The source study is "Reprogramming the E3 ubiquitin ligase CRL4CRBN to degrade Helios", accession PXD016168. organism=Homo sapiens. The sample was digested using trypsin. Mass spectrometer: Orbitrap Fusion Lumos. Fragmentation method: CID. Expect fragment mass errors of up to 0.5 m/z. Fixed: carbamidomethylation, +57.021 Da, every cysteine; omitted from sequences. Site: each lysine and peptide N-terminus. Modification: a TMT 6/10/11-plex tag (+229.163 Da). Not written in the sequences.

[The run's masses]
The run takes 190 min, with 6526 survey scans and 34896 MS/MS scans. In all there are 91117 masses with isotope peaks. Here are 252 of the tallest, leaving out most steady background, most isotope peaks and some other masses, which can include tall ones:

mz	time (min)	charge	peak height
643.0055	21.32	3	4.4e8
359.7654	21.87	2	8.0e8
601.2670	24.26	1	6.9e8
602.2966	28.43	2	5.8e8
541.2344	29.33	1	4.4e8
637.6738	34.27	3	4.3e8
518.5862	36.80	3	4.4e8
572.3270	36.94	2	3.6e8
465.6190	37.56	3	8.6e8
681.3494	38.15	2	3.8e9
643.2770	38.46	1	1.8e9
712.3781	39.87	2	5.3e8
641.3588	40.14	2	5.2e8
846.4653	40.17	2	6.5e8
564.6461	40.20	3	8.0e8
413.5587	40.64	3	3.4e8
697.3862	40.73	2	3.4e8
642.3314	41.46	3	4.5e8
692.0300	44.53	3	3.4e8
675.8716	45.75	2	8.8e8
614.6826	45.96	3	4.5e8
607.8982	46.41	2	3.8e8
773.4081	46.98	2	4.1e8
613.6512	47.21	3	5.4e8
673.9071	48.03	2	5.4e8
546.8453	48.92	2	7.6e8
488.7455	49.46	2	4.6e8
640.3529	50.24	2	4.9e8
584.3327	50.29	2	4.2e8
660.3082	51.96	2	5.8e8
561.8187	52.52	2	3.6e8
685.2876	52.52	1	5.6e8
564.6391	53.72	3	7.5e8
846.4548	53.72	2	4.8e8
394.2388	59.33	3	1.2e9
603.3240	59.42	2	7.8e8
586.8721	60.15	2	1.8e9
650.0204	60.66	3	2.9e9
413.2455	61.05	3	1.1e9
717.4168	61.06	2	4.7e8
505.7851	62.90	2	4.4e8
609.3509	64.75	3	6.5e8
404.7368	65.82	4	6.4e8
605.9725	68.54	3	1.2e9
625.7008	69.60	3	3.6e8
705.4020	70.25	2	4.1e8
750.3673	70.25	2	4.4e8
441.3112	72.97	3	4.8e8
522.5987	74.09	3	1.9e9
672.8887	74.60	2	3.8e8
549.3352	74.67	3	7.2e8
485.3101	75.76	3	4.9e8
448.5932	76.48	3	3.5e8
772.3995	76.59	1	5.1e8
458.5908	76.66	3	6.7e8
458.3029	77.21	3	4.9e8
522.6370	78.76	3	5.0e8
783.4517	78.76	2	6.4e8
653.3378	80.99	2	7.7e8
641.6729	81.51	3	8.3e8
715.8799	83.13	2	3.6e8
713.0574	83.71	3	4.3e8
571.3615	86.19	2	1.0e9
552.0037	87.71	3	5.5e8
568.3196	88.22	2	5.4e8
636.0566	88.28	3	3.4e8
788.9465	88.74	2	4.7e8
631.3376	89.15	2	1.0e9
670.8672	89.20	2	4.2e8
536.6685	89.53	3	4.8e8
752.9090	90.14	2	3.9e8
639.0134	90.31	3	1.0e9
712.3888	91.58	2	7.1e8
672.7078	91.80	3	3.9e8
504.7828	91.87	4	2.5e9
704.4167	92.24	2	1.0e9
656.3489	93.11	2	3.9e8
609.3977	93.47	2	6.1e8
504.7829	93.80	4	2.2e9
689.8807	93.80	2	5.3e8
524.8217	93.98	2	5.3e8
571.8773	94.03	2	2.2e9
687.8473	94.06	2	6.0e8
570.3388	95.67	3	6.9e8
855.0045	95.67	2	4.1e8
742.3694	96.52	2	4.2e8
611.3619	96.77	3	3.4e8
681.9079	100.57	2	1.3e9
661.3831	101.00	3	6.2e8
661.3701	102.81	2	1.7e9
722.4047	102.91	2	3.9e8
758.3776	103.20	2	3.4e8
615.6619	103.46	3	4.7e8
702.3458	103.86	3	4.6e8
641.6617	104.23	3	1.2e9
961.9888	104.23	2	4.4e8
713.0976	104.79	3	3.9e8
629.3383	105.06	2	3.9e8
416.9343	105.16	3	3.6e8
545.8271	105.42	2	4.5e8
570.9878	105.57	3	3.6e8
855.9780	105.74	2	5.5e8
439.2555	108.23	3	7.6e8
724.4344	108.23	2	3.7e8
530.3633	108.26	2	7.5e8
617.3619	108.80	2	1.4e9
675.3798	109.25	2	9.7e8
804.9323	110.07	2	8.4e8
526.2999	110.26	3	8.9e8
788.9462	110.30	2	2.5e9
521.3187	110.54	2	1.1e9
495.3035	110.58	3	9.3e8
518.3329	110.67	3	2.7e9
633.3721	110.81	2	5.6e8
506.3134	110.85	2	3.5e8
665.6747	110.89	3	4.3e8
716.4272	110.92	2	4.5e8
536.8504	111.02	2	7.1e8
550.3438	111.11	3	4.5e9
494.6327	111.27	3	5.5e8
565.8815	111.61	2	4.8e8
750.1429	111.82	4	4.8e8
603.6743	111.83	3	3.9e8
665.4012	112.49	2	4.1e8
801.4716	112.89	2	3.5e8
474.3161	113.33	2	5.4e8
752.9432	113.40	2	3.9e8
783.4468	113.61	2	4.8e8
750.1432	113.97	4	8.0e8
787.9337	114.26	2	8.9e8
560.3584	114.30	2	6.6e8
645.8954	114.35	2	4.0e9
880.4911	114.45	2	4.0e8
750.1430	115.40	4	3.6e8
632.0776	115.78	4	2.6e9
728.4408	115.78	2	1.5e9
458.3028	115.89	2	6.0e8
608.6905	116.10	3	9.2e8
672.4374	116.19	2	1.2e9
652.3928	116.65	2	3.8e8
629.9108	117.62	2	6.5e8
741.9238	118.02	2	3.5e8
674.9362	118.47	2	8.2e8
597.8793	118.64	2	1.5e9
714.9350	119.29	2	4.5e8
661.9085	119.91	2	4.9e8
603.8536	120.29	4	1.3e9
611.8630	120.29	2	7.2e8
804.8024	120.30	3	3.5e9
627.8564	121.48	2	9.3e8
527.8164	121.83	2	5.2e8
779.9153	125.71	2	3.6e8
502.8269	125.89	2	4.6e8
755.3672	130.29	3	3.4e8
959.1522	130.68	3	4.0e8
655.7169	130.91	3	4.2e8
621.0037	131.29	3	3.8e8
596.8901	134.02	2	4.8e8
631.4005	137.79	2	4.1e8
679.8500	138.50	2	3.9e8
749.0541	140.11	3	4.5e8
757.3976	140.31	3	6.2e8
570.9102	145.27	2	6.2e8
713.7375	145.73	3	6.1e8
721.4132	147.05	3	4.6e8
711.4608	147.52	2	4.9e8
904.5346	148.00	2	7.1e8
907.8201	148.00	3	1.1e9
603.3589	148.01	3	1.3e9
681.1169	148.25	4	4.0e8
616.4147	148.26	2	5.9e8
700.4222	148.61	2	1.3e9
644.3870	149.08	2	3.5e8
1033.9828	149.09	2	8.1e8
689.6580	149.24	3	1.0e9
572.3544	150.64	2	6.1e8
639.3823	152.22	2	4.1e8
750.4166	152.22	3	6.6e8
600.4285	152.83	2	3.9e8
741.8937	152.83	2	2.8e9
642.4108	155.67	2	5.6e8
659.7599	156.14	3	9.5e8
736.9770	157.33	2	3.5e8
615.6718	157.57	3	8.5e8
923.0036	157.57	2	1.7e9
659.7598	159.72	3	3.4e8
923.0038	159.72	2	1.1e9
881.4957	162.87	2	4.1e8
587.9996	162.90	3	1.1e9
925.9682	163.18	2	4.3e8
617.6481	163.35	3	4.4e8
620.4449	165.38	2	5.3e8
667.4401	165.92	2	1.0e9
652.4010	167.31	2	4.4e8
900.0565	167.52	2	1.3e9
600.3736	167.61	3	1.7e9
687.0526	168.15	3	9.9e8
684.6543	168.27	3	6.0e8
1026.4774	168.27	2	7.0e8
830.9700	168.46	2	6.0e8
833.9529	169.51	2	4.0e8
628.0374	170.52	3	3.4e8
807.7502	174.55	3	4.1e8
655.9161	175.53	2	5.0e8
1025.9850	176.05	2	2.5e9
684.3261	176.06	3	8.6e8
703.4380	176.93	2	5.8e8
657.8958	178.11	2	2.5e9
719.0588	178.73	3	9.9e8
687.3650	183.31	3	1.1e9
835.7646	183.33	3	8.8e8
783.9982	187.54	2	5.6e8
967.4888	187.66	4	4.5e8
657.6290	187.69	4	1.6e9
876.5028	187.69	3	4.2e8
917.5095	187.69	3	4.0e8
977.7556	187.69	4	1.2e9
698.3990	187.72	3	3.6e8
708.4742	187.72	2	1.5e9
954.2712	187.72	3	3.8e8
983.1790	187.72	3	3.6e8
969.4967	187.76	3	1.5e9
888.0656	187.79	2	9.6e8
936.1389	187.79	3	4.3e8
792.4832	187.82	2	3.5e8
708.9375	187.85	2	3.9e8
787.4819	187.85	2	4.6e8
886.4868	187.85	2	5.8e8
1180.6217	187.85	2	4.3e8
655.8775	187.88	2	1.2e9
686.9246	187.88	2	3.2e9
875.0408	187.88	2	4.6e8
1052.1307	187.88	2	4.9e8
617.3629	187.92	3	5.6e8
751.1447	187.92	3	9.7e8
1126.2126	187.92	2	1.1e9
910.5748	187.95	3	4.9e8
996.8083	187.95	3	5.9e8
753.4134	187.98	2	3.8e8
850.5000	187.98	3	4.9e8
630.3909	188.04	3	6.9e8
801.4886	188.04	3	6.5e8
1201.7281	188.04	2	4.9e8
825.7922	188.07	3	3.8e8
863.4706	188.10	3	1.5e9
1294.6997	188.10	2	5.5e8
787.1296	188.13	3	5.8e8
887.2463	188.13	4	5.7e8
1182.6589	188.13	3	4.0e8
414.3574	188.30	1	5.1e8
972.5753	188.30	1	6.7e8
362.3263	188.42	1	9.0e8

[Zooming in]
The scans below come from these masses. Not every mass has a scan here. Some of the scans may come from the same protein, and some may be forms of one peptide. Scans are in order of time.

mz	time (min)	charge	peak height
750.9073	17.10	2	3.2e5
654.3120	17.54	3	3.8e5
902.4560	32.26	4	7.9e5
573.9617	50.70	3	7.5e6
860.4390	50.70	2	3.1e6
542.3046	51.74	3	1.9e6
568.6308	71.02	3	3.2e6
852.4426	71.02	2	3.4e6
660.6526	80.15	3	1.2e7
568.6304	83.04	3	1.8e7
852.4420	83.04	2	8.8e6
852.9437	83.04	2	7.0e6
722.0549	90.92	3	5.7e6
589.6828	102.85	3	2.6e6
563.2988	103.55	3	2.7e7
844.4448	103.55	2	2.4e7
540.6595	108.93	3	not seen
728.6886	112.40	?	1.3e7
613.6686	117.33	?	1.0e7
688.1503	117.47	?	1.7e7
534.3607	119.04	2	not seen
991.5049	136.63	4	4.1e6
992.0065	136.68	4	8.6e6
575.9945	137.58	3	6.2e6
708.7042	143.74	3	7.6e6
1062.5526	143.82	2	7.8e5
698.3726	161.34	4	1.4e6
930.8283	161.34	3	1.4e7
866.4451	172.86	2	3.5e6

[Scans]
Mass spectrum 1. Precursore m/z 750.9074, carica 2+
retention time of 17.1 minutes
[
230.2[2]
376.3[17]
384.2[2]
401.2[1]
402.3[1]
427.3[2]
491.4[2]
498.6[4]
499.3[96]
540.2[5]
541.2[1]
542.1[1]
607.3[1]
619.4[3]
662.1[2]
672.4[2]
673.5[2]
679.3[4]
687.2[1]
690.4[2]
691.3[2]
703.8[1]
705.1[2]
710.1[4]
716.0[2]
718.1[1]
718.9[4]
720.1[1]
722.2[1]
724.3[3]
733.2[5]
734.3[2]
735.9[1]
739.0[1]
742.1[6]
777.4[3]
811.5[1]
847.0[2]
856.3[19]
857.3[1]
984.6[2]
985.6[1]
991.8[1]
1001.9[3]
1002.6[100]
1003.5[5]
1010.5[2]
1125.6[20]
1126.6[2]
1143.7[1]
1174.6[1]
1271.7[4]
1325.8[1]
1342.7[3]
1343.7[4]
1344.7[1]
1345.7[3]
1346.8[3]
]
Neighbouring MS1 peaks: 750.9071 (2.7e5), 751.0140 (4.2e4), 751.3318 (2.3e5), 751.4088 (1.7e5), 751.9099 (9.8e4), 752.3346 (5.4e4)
Peak assignments:
mz,ion
376.3,y1+
619.4,y3+
777.4,y5+
1002.6,y7+
384.2,b2+
499.3,b3+
1010.5,b8+
1125.6,b9+
742.1,prec-H2O++
1003.5,y7+ iso1
1126.6,b9+ iso1
Rank 1: PGDPQSAQDK (almost certain)

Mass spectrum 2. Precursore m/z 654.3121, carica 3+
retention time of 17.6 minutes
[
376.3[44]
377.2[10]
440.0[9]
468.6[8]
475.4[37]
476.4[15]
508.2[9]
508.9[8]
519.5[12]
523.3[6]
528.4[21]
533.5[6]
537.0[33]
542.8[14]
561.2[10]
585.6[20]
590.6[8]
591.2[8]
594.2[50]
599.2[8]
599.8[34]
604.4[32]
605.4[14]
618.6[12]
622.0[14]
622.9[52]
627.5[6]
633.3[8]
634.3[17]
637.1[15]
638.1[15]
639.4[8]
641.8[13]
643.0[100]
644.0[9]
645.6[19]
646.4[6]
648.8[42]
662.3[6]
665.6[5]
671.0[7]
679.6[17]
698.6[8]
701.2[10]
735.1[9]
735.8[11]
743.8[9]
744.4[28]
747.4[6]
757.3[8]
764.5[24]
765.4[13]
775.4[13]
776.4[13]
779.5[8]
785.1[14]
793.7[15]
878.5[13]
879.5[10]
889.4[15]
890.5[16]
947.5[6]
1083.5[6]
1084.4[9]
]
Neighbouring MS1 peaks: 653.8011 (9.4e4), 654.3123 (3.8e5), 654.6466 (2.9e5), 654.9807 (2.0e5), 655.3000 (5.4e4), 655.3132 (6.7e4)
Peak assignments: no ion series assigned
Rank 1: none found

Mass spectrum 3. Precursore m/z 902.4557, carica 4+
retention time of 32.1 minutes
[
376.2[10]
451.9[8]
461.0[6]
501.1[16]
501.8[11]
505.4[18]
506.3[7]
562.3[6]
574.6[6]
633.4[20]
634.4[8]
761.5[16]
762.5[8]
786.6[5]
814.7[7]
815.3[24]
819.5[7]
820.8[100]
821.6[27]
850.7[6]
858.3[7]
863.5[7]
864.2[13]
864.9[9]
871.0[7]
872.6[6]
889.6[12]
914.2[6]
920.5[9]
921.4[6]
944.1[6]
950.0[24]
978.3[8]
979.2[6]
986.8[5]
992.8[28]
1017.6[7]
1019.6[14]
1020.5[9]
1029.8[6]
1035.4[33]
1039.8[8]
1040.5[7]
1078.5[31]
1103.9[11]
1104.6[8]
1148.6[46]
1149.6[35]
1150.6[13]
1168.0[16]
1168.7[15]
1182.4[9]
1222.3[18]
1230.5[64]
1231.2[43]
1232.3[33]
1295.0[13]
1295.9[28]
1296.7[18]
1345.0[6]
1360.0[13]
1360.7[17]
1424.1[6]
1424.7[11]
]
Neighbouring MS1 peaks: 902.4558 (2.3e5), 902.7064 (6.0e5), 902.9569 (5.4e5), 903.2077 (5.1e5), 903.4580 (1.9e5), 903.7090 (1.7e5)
Peak assignments:
mz,ion
376.2,y1+
505.4,y2+
633.4,y3+
761.5,y4+
889.6,y5+
1017.6,y6+
1230.5,y18++
820.8,y18+++
1295.0,y19++
562.3,b3+
819.5,b5+
920.5,b6+
1019.6,b7+
1148.6,b8+
1039.8,b16++
1103.9,b17++
1168.0,b18++
1295.9,b20++
1360.0,b21++
872.6,y5-NH3+
506.3,y2+ iso1
634.4,y3+ iso1
762.5,y4+ iso1
921.4,b6+ iso1
1020.5,b7+ iso1
1149.6,b8+ iso1
Rank 1: ATCQETVEPPQTLHQQQQQQQQQQEK (almost certain)

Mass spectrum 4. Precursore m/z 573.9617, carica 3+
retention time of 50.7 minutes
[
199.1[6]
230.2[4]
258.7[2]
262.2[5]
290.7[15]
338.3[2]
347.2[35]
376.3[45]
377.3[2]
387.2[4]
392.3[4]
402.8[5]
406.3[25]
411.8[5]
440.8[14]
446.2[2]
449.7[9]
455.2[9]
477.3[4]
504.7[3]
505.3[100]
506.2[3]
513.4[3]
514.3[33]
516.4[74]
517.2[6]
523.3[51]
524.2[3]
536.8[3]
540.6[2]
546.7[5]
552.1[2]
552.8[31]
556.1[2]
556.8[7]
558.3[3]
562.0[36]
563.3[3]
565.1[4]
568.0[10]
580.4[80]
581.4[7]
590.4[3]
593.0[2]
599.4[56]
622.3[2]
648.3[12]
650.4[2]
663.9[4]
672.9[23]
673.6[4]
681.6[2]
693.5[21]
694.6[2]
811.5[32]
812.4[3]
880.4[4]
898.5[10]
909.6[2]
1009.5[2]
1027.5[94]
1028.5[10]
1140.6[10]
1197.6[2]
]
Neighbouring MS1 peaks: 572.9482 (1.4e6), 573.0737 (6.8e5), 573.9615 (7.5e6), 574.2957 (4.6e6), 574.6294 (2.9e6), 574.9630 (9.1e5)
Peak assignments:
mz,ion
376.3,y1+
523.3,y2+
262.2,y2++
580.4,y3+
290.7,y3++
693.5,y4+
347.2,y4++
411.8,y5++
909.6,y6+
455.2,y6++
536.8,y7++
648.3,b4+
811.5,b5+
406.3,b5++
898.5,b6+
449.7,b6++
1027.5,b7+
514.3,b7++
1140.6,b8+
1197.6,b9+
599.4,b9++
880.4,b6-H2O+
440.8,b6-H2O++
1009.5,b7-H2O+
562.0,b8-H2O++
590.4,b9-H2O++
505.3,y2-H2O+ or b7-H2O++
568.0,prec-H2O+++
524.2,y2+ iso1
581.4,y3+ iso1
694.6,y4+ iso1
812.4,b5+ iso1
1028.5,b7+ iso1
Rank 1: M[Oxidation]AEAYSEIGM[Oxidation]K (almost certain)

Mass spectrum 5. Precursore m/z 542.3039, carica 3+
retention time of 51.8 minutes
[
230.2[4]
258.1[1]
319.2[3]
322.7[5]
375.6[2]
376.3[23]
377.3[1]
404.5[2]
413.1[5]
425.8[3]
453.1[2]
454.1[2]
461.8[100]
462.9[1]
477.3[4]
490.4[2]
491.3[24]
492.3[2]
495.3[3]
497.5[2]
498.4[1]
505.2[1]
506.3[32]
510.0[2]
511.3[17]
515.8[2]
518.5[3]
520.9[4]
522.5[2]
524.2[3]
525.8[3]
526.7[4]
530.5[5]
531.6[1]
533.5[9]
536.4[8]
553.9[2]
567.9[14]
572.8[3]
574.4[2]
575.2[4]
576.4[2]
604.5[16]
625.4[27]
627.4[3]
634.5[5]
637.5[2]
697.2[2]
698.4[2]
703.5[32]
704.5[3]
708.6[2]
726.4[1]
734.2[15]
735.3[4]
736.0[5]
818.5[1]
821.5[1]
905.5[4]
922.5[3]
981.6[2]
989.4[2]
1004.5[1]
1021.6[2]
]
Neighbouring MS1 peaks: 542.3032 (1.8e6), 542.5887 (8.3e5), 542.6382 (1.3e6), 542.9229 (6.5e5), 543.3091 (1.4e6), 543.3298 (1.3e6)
Peak assignments:
mz,ion
376.3,y1+
491.3,y2+
604.5,y3+
703.5,y4+
981.6,y6+
322.7,b3++
922.5,b5+
461.8,b5++
1021.6,b6+
511.3,b6++
567.9,b7++
625.4,b8++
627.4,b3-NH3+
536.4,prec-H2O+++
377.3,y1+ iso1
492.3,y2+ iso1
704.5,y4+ iso1
Rank 1: REEYDVLDK (almost certain)

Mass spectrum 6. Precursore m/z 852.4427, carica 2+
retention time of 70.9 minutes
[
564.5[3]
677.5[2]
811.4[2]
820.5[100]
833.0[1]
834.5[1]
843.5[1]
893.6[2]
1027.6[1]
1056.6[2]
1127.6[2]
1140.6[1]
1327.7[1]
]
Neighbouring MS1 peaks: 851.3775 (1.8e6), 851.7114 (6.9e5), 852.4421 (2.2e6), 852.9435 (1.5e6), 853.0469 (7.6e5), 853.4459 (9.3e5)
Against scan 4, this peptide measures about 15.99 Da lighter. Shared peaks include scan 4's b5+, b7+ and b8+. Moved by the same mass: scan 4's y3+ to 564.5, y4+ to 677.5.
Peak assignments:
mz,ion
564.5,y3+
677.5,y4+
1127.6,y8+
811.4,b5+
1027.6,b7+
1140.6,b8+
Rank 1: M[Oxidation]AEAYSEIGMK (highly likely)

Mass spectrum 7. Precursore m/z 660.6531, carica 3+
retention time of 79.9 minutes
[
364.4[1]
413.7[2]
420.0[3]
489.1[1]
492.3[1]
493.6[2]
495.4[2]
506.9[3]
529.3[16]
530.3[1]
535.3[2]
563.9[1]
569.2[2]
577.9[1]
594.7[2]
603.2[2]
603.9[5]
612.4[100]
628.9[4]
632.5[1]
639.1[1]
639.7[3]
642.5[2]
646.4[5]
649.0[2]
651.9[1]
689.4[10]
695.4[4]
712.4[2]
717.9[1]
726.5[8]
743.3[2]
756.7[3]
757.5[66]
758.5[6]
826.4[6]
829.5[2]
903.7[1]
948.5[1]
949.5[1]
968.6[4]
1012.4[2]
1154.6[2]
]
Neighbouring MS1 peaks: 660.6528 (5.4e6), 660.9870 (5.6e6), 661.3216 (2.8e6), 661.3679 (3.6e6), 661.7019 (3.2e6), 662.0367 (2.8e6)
Peak assignments:
mz,ion
689.4,y5+
826.4,y6+
413.7,y6++
506.9,y7++
612.4,y9++
642.5,b4+
757.5,b5+
968.6,b7+
1154.6,b8+
646.4,b9++
529.3,y4+ or b3+
726.5,y11++ or b10++
758.5,b5+ iso1
Rank 1: DALLDPNWHCPPCR (almost certain)

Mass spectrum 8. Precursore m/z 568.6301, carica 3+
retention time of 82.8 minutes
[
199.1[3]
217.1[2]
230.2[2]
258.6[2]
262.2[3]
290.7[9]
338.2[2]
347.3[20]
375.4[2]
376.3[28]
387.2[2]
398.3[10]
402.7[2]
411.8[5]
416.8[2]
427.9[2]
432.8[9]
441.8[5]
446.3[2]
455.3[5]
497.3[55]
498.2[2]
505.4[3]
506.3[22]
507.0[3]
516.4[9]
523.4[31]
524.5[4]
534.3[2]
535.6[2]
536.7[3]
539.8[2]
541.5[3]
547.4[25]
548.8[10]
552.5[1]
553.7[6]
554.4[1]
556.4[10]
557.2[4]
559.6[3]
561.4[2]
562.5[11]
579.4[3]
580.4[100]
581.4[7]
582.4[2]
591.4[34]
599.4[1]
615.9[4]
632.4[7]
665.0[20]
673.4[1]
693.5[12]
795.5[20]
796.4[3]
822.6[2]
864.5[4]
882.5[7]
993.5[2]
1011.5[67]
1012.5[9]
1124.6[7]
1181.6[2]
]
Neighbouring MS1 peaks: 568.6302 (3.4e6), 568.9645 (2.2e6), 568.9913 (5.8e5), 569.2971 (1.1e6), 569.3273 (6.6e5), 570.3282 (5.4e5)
Relative to scan 4, this peptide measures about 15.99 Da lighter. The peaks in common include scan 4's y2+, y2++, y3+, y3++, y4+, y4++, y5++ and y6++. Moved by the same mass, divided by the ion's charge: scan 4's b4+ to 632.4, b5+ to 795.5, b5++ to 398.3, b6+ to 882.5, b6++ to 441.8.
Peak assignments:
mz,ion
376.3,y1+
523.4,y2+
262.2,y2++
580.4,y3+
290.7,y3++
693.5,y4+
347.3,y4++
822.6,y5+
411.8,y5++
455.3,y6++
561.4,b3+
632.4,b4+
795.5,b5+
398.3,b5++
882.5,b6+
441.8,b6++
1011.5,b7+
1124.6,b8+
1181.6,b9+
591.4,b9++
665.0,b10++
505.4,y2-H2O+
864.5,b6-H2O+
432.8,b6-H2O++
497.3,b7-H2O++
506.3,b7++ or y2-NH3+
524.5,y2+ iso1
581.4,y3+ iso1
796.4,b5+ iso1
1012.5,b7+ iso1
Rank 1: MAEAYSEIGM[Oxidation]K (almost certain)

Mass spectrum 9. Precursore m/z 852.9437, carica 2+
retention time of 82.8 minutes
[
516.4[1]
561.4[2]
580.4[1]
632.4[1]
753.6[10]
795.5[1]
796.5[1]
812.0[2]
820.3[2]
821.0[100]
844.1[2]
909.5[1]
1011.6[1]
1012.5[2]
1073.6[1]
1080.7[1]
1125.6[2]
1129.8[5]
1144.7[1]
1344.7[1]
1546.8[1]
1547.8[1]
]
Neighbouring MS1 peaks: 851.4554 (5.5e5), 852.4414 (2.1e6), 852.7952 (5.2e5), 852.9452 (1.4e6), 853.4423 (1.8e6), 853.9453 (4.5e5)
Peak assignments:
mz,ion
580.4,y3+
561.4,b3+
632.4,b4+
795.5,b5+
1011.6,b7+
1125.6,y8-H2O+
Rank 1: MAEAYSEIGM[Oxidation]K as its M+1 isotope (highly likely)

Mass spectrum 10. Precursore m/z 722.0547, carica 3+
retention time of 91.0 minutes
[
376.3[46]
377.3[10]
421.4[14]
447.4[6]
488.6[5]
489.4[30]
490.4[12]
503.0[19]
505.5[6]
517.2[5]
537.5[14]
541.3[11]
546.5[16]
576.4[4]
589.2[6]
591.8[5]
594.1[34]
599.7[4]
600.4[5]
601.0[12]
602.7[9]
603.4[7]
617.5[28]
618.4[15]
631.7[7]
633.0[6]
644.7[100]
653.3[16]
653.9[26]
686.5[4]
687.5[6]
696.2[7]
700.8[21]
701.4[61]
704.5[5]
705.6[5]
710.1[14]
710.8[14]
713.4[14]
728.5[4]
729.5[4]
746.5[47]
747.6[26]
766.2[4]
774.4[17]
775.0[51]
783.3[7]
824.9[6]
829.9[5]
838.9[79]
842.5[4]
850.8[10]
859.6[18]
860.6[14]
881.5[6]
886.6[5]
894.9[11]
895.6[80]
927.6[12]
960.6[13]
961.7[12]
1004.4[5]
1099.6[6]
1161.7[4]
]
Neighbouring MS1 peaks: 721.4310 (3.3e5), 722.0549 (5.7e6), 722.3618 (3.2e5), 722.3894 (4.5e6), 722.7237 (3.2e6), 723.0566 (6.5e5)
Peak assignments:
mz,ion
376.3,y1+
489.4,y2+
617.5,y3+
746.5,y4+
859.6,y5+
960.6,y6+
576.4,b3+
713.4,b4+
421.4,b5++
1004.4,b6+
503.0,b6++
546.5,b7++
653.3,b9++
710.1,b10++
774.4,b11++
838.9,b12++
728.5,y4-H2O+
842.5,y5-NH3+
594.1,b8-H2O++
537.5,y7++ or b7-H2O++
602.7,b8++ or y13+++
377.3,y1+ iso1
490.4,y2+ iso1
747.6,y4+ iso1
Rank 1: EGCHQYSLTIEQLK (almost certain)

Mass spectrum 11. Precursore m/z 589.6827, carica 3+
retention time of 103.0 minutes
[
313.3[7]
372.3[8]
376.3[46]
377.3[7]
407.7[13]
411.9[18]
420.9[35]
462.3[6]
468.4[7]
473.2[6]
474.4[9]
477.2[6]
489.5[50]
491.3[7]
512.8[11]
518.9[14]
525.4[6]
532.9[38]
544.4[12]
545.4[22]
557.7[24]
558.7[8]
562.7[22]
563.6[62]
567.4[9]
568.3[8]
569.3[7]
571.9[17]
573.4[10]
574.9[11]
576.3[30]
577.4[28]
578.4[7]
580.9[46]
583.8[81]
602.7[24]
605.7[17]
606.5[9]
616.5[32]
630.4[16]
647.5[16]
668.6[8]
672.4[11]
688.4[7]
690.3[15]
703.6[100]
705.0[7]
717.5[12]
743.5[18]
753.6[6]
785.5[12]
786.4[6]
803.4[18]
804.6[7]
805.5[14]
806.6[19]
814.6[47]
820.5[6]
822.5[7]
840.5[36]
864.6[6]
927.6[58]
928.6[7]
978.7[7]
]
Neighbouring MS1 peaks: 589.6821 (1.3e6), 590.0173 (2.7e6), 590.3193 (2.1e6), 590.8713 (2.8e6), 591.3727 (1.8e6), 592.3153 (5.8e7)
Peak assignments:
mz,ion
474.4,y4+
545.4,y5+
616.5,y6+
840.5,y8+
420.9,y8++
512.8,y10++
705.0,y14++
630.4,b4+
743.5,b5+
814.6,b6+
927.6,b7+
532.9,b8++
576.3,b9++
647.5,b11++
753.6,b13++
822.5,y8-H2O+
468.4,y9-H2O++
567.4,b9-H2O++
583.8,prec-H2O+++
928.6,b7+ iso1
Rank 1: ETGLLALHSAALVSR (almost certain)

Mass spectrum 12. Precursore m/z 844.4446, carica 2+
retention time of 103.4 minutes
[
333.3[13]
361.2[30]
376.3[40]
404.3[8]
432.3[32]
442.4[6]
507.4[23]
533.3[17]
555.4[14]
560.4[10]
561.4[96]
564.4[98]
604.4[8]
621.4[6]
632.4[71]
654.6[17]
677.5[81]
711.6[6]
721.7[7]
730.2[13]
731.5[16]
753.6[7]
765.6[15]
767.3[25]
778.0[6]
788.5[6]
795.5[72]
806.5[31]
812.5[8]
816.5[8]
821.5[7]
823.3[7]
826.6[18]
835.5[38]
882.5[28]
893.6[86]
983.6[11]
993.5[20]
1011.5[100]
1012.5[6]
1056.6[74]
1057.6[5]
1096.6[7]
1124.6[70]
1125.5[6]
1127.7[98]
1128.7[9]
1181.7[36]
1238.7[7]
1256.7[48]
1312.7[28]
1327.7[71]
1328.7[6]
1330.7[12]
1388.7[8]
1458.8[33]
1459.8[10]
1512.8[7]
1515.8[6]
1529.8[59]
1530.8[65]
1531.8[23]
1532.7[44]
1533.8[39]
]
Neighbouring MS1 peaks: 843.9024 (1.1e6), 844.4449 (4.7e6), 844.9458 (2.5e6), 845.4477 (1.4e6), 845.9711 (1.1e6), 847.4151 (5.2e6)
Against scan 8, the neutral mass is about 15.99 Da lighter. Recurring here: that scan's b3+, b4+, b5+, b6+, b7+, b8+, b9+ and y1+. Shifted by that mass: that scan's y2+ to 507.4, y3+ to 564.4, y4+ to 677.5, y5+ to 806.5.
Peak assignments:
mz,ion
376.3,y1+
507.4,y2+
564.4,y3+
677.5,y4+
806.5,y5+
893.6,y6+
1056.6,y7+
1127.7,y8+
1256.7,y9+
1327.7,y10+
361.2,b1+
432.3,b2+
561.4,b3+
632.4,b4+
795.5,b5+
882.5,b6+
1011.5,b7+
1124.6,b8+
1181.7,b9+
1312.7,b10+
788.5,y5-H2O+
555.4,y8-H2O++
1238.7,y9-H2O+
993.5,b7-H2O+
333.3,a1+
404.3,a2+
533.3,a3+
604.4,a4+
983.6,a7+
1096.6,a8+
835.5,prec-H2O++
1012.5,b7+ iso1
1057.6,y7+ iso1
1125.5,b8+ iso1
1128.7,y8+ iso1
1328.7,y10+ iso1
Rank 1: MAEAYSEIGMK (almost certain)

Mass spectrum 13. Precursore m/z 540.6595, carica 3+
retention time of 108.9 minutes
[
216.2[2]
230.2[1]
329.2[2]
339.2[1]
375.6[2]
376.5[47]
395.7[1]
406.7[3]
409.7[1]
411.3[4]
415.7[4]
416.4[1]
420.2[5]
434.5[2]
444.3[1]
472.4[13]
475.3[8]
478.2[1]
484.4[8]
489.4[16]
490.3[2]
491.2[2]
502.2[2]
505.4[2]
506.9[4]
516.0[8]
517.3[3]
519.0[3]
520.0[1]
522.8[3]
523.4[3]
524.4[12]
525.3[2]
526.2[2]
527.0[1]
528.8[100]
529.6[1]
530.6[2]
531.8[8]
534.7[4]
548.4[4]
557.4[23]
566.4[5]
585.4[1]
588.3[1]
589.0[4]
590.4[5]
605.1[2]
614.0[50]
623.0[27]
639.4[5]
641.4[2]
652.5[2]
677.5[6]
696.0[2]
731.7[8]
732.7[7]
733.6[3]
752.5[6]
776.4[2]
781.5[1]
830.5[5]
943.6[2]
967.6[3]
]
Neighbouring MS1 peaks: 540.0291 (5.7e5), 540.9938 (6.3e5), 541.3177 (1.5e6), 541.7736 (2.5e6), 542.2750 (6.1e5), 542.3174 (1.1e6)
Peak assignments:
mz,ion
376.5,y1+
489.4,y2+
590.4,y3+
677.5,y4+
830.5,b5+
415.7,b5++
516.0,b7++
566.4,b8++
406.7,b5-H2O++
506.9,b7-H2O++
557.4,b8-H2O++
614.0,b9-H2O++
472.4,b6++ or y2-NH3+
490.3,y2+ iso1
Rank 1: EQETLLSTIK (almost certain)

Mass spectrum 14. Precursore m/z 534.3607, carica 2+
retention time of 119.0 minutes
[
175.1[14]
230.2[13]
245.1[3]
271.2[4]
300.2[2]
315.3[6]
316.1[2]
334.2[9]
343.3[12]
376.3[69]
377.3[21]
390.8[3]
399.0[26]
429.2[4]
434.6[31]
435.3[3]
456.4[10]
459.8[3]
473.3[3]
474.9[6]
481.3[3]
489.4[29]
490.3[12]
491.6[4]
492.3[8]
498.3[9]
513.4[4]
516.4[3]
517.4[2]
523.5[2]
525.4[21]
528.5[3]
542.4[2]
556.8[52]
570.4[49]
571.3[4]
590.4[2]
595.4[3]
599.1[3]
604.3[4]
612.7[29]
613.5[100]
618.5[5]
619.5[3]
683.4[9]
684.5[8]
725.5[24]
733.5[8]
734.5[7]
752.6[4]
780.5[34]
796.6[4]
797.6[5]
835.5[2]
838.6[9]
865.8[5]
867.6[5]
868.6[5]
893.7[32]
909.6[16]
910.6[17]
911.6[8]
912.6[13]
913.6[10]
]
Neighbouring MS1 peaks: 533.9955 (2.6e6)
Peak assignments:
mz,ion
175.1,y1+
498.3,y4+
725.5,y6+
343.3,b1+
456.4,b2+
570.4,b3+
780.5,b5+
893.7,b6+
271.2,y2-NH3+
481.3,y4-NH3+
595.4,y5-NH3+
315.3,a1+
542.4,a3+
525.4,prec-H2O++
571.3,b3+ iso1
Rank 1: LLNPLIR (highly likely)

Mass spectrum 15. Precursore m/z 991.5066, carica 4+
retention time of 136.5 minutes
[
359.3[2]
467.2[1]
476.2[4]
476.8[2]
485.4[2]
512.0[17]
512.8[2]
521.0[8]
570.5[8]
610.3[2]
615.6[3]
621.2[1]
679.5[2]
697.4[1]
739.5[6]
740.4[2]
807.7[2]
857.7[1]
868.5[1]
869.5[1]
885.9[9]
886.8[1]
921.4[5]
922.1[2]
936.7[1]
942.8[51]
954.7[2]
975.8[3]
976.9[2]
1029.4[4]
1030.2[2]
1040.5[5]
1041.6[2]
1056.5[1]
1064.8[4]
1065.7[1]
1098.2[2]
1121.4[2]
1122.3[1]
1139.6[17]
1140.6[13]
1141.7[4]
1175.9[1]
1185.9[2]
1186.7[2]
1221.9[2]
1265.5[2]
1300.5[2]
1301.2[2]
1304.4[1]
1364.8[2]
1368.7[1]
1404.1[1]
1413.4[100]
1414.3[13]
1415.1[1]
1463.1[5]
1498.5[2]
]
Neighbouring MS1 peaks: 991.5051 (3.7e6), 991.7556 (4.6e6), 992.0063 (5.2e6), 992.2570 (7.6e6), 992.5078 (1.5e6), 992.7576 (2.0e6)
Peak assignments:
mz,ion
615.6,y10++
679.5,y11++
885.9,y15++
1029.4,y18++
1064.8,y19++
1185.9,y21++
610.3,b4+
739.5,b5+
1040.5,b8+
1139.6,b9+
570.5,b9++
512.0,b8-H2O++
740.4,b5+ iso1
1041.6,b8+ iso1
1140.6,b9+ iso1
Rank 1: EPPGEETAVPGAASAELASEAGVQQQPLELRPGEYR (almost certain)

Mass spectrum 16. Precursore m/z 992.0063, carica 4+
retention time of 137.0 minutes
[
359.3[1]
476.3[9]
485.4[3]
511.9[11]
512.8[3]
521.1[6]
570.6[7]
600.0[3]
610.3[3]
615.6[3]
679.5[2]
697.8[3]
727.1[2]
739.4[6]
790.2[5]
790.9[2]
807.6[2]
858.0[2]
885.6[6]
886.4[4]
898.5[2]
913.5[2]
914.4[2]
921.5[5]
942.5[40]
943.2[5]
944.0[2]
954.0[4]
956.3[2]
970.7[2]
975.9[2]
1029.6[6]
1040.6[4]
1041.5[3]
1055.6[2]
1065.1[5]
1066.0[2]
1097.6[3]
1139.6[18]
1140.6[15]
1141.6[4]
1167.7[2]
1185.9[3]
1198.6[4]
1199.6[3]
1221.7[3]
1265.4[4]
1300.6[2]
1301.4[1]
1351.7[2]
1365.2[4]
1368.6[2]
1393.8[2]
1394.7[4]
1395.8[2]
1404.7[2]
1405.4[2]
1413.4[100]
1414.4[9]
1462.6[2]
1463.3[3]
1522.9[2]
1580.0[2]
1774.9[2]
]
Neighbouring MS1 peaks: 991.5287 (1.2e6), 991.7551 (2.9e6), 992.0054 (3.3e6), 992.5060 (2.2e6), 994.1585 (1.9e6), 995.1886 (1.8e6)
Peak assignments:
mz,ion
615.6,y10++
921.5,y16++
1029.6,y18++
1065.1,y19++
1221.7,y22++
1265.4,y23++
1413.4,y27++
942.5,y27+++
359.3,b1+
610.3,b4+
739.4,b5+
1040.6,b8+
1139.6,b9+
954.0,b18++
1097.6,b21++
476.3,b7-H2O++
511.9,b8-H2O++
1041.5,b8+ iso1
1140.6,b9+ iso1
Rank 1: EPPGEETAVPGAASAELASEAGVQQ[Deamidated]QPLELRPGEYR as its M+1 isotope (about even); alternatively EPPGEETAVPGAASAELASEAGVQ[Deamidated]QQPLELRPGEYR as its M+1 isotope (less likely); alternatively EPPGEETAVPGAASAELASEAGVQQQ[Deamidated]PLELRPGEYR as its M+1 isotope (less likely)

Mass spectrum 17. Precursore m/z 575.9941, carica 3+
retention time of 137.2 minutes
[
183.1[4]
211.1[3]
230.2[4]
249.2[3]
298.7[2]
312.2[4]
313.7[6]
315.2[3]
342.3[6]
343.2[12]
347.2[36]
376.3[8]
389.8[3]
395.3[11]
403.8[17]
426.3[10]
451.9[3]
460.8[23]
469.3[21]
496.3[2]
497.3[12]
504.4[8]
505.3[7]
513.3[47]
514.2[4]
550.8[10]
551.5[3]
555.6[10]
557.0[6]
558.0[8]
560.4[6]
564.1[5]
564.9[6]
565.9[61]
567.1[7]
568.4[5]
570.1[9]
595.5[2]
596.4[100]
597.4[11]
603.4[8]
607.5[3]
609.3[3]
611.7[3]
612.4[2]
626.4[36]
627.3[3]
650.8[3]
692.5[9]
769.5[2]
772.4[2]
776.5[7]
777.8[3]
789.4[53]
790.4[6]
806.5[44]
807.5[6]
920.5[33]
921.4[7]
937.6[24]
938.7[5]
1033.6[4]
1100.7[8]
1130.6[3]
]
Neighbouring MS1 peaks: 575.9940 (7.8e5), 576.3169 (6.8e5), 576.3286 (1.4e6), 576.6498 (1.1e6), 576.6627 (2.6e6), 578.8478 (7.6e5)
Peak assignments:
mz,ion
312.2,y2+
426.3,y3+
513.3,y4+
626.4,y5+
313.7,y5++
789.4,y6+
395.3,y6++
920.5,y7+
1033.6,y8+
1130.6,y9+
565.9,y9++
692.5,y12++
343.2,b1+
497.3,b3+
596.4,b4+
347.2,b5++
806.5,b6+
403.8,b6++
937.6,b7+
1100.7,b8+
550.8,b8++
607.5,b9++
776.5,b12++
496.3,y4-NH3+
772.4,y6-NH3+
315.2,a1+
568.4,a4+
469.3,a3+ or b7++
570.1,prec-H2O+++
514.2,y4+ iso1
597.4,b4+ iso1
627.3,y5+ iso1
790.4,y6+ iso1
807.5,b6+ iso1
921.4,y7+ iso1
938.7,b7+ iso1
Rank 1: IPGVPIMYISNHR (almost certain)

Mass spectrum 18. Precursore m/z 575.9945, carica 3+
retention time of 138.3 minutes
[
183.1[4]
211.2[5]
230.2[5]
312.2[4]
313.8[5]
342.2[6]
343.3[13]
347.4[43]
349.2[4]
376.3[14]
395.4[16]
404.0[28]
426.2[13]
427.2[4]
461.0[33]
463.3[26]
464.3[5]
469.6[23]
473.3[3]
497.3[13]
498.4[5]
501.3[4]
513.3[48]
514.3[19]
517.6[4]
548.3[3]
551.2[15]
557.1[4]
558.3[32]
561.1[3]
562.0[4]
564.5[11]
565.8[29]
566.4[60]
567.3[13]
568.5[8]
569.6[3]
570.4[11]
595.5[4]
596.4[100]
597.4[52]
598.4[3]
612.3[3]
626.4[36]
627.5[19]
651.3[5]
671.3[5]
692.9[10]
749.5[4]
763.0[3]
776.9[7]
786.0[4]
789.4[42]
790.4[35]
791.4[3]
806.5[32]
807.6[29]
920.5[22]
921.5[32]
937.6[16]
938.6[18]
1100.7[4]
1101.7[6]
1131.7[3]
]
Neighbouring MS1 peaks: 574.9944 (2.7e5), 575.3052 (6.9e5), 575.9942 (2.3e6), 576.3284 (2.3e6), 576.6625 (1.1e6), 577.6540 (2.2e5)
Same precursor as scan 17. Shared peaks include scan 17's y3+, y4+, y5+, y5++, y6+, y6++, y7+ and y9++.
Peak assignments:
mz,ion
312.2,y2+
426.2,y3+
513.3,y4+
626.4,y5+
313.8,y5++
789.4,y6+
395.4,y6++
920.5,y7+
461.0,y7++
565.8,y9++
343.3,b1+
497.3,b3+
596.4,b4+
347.4,b5++
806.5,b6+
404.0,b6++
937.6,b7+
469.6,b7++
1100.7,b8+
551.2,b8++
427.2,y3+ iso1
498.4,b3+ iso1
514.3,y4+ iso1
597.4,b4+ iso1
627.5,y5+ iso1
Rank 1: IPGVPIMYISNHR (almost certain)

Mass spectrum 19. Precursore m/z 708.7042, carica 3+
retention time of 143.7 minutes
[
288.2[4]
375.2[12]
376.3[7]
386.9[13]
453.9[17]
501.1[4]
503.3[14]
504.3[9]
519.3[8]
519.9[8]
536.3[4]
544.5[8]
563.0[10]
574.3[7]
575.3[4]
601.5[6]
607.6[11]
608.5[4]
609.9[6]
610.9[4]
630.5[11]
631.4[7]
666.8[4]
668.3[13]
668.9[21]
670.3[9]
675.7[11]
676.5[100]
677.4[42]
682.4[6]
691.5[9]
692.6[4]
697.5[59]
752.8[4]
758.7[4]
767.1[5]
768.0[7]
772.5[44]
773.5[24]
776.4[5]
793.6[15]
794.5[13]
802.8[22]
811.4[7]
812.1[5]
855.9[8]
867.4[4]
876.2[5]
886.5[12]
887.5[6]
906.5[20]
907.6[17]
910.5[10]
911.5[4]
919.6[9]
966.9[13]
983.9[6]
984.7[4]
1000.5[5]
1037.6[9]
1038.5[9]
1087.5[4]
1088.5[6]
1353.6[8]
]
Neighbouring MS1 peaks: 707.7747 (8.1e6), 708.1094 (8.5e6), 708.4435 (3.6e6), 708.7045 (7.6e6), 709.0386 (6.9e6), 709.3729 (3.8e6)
Peak assignments:
mz,ion
288.2,y2+
375.2,y3+
503.3,y4+
574.3,y5+
772.5,y7+
386.9,y7++
886.5,y8+
1000.5,y9+
1087.5,y10+
544.5,y10++
609.9,y11++
630.5,b4+
793.6,b5+
906.5,b6+
453.9,b6++
1037.6,b7+
563.0,b8++
676.5,b10++
811.4,b13++
773.5,y7+ iso1
887.5,y8+ iso1
Rank 1: GTLEYLMSNNPTAQSLR (almost certain)

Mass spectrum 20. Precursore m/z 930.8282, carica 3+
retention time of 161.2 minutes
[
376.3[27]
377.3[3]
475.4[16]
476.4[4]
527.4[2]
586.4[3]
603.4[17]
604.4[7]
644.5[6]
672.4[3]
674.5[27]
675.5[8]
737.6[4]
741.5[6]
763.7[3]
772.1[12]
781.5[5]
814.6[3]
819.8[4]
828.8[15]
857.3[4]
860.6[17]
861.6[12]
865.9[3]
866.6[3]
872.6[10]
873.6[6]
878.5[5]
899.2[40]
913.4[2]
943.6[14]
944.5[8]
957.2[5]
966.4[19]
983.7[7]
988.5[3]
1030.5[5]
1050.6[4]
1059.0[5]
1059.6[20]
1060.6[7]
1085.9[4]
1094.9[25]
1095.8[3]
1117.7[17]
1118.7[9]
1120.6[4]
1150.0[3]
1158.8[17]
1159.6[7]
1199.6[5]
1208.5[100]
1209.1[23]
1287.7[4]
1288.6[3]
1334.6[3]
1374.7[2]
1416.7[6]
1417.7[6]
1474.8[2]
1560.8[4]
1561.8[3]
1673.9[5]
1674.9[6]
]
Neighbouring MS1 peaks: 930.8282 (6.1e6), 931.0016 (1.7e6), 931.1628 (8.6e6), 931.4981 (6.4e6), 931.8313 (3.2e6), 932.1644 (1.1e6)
Peak assignments:
mz,ion
376.3,y1+
475.4,y2+
603.4,y3+
674.5,y4+
860.6,y5+
1117.7,y8+
1374.7,y11+
672.4,b4+
872.6,b6+
943.6,b7+
1030.5,b8+
1287.7,b10+
1416.7,b11+
737.6,b12++
1560.8,b13+
1673.9,b14+
865.9,b15++
966.4,b17++
1059.0,b18++
1094.9,b19++
1158.8,b20++
1208.5,b21++
586.4,y3-NH3+
741.5,b5-H2O+
772.1,b13-H2O++
828.8,b14-H2O++
377.3,y1+ iso1
476.4,y2+ iso1
604.4,y3+ iso1
675.5,y4+ iso1
861.6,y5+ iso1
873.6,b6+ iso1
944.5,b7+ iso1
1118.7,y8+ iso1
1288.6,b10+ iso1
1417.7,b11+ iso1
1561.8,b13+ iso1
1674.9,b14+ iso1
Rank 1: LSQNSLASQEEGSLGEAWAQVK (almost certain)

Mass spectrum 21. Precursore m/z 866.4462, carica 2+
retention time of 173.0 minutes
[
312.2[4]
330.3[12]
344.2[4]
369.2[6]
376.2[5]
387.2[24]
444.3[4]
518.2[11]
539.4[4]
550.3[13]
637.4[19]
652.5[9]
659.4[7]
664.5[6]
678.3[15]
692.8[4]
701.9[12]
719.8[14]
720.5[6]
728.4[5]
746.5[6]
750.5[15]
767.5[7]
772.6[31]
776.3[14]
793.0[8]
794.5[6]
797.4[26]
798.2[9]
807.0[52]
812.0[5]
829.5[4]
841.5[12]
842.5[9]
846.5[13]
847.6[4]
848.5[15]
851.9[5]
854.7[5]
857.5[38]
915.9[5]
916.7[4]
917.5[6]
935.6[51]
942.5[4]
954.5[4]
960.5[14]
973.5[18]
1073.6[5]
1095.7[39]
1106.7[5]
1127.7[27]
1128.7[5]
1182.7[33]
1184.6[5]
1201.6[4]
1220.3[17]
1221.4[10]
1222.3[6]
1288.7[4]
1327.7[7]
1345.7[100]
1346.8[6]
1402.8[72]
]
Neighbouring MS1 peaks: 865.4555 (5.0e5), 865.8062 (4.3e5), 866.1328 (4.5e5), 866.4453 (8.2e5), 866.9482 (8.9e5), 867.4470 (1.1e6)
Peak assignments:
mz,ion
330.3,y3+
387.2,y4+
550.3,y5+
637.4,y6+
797.4,y7+
960.5,y8+
1073.6,y9+
1201.6,y10+
1288.7,y11+
444.3,b2+
659.4,b4+
772.6,b5+
935.6,b6+
1095.7,b7+
1182.7,b8+
1345.7,b9+
1402.8,b10+
312.2,y3-H2O+
369.2,y4-H2O+
942.5,y8-H2O+
1184.6,y10-NH3+
917.5,b6-H2O+
1327.7,b9-H2O+
857.5,prec-H2O++
1346.8,b9+ iso1
Rank 1: TLSQLYCSYGPLT (almost certain)

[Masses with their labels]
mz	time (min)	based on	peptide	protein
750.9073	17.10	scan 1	PGDPQSAQDK	SF1
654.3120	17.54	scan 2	unassigned	-
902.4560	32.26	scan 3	ATCQETVEPPQTLHQQQQQQQQQQEK	DCP1B
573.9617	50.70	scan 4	M[Oxidation]AEAYSEIGM[Oxidation]K	CD247
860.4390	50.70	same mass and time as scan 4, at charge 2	M[Oxidation]AEAYSEIGM[Oxidation]K	CD247
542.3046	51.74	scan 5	REEYDVLDK	CD247
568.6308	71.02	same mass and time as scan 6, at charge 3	M[Oxidation]AEAYSEIGMK	CD247
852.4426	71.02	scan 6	M[Oxidation]AEAYSEIGMK	CD247
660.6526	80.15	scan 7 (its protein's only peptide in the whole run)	DALLDPNWHCPPCR	CDCA7 (rests on one peptide)
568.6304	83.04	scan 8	MAEAYSEIGM[Oxidation]K	CD247
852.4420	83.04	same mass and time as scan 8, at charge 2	MAEAYSEIGM[Oxidation]K	CD247
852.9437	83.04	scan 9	MAEAYSEIGM[Oxidation]K as its M+1 isotope	CD247
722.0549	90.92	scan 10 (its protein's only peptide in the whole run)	EGCHQYSLTIEQLK	ZDHHC6 (rests on one peptide)
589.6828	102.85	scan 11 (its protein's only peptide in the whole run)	ETGLLALHSAALVSR	ABCD1 (rests on one peptide)
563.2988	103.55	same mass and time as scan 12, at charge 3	MAEAYSEIGMK	CD247
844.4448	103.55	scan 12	MAEAYSEIGMK	CD247
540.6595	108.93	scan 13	EQETLLSTIK	MUS81
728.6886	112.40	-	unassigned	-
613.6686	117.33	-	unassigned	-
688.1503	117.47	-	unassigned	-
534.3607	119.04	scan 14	LLNPLIR	GCFC2
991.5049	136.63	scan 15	EPPGEETAVPGAASAELASEAGVQQQPLELRPGEYR	MUS81
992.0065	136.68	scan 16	EPPGEETAVPGAASAELASEAGVQQ[Deamidated]QPLELRPGEYR as its M+1 isotope (uncertain)	MUS81
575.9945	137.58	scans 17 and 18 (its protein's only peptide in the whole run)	IPGVPIMYISNHR	FCF1 (rests on one peptide)
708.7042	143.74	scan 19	GTLEYLMSNNPTAQSLR	AGTPBP1
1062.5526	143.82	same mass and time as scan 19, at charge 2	GTLEYLMSNNPTAQSLR	AGTPBP1
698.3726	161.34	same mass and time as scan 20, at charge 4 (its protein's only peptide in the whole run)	LSQNSLASQEEGSLGEAWAQVK	GAS7 (rests on one peptide)
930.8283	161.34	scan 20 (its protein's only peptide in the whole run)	LSQNSLASQEEGSLGEAWAQVK	GAS7 (rests on one peptide)
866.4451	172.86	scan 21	TLSQLYCSYGPLT	MUS81

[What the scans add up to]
- Scans 4, 5, 6, 8, 9 and 12: 2 peptides of T-cell surface glycoprotein CD3 zeta chain (CD247, P20963). These scans cover residues 80-88 and 119-129 of its 164 residues.
- Scans 13, 15, 16 and 21: 3 peptides of Structure-specific endonuclease subunit MUS81 (MUS81, Q96NY9). These scans cover residues 233-268, 515-524 and 539-551 of its 551 residues.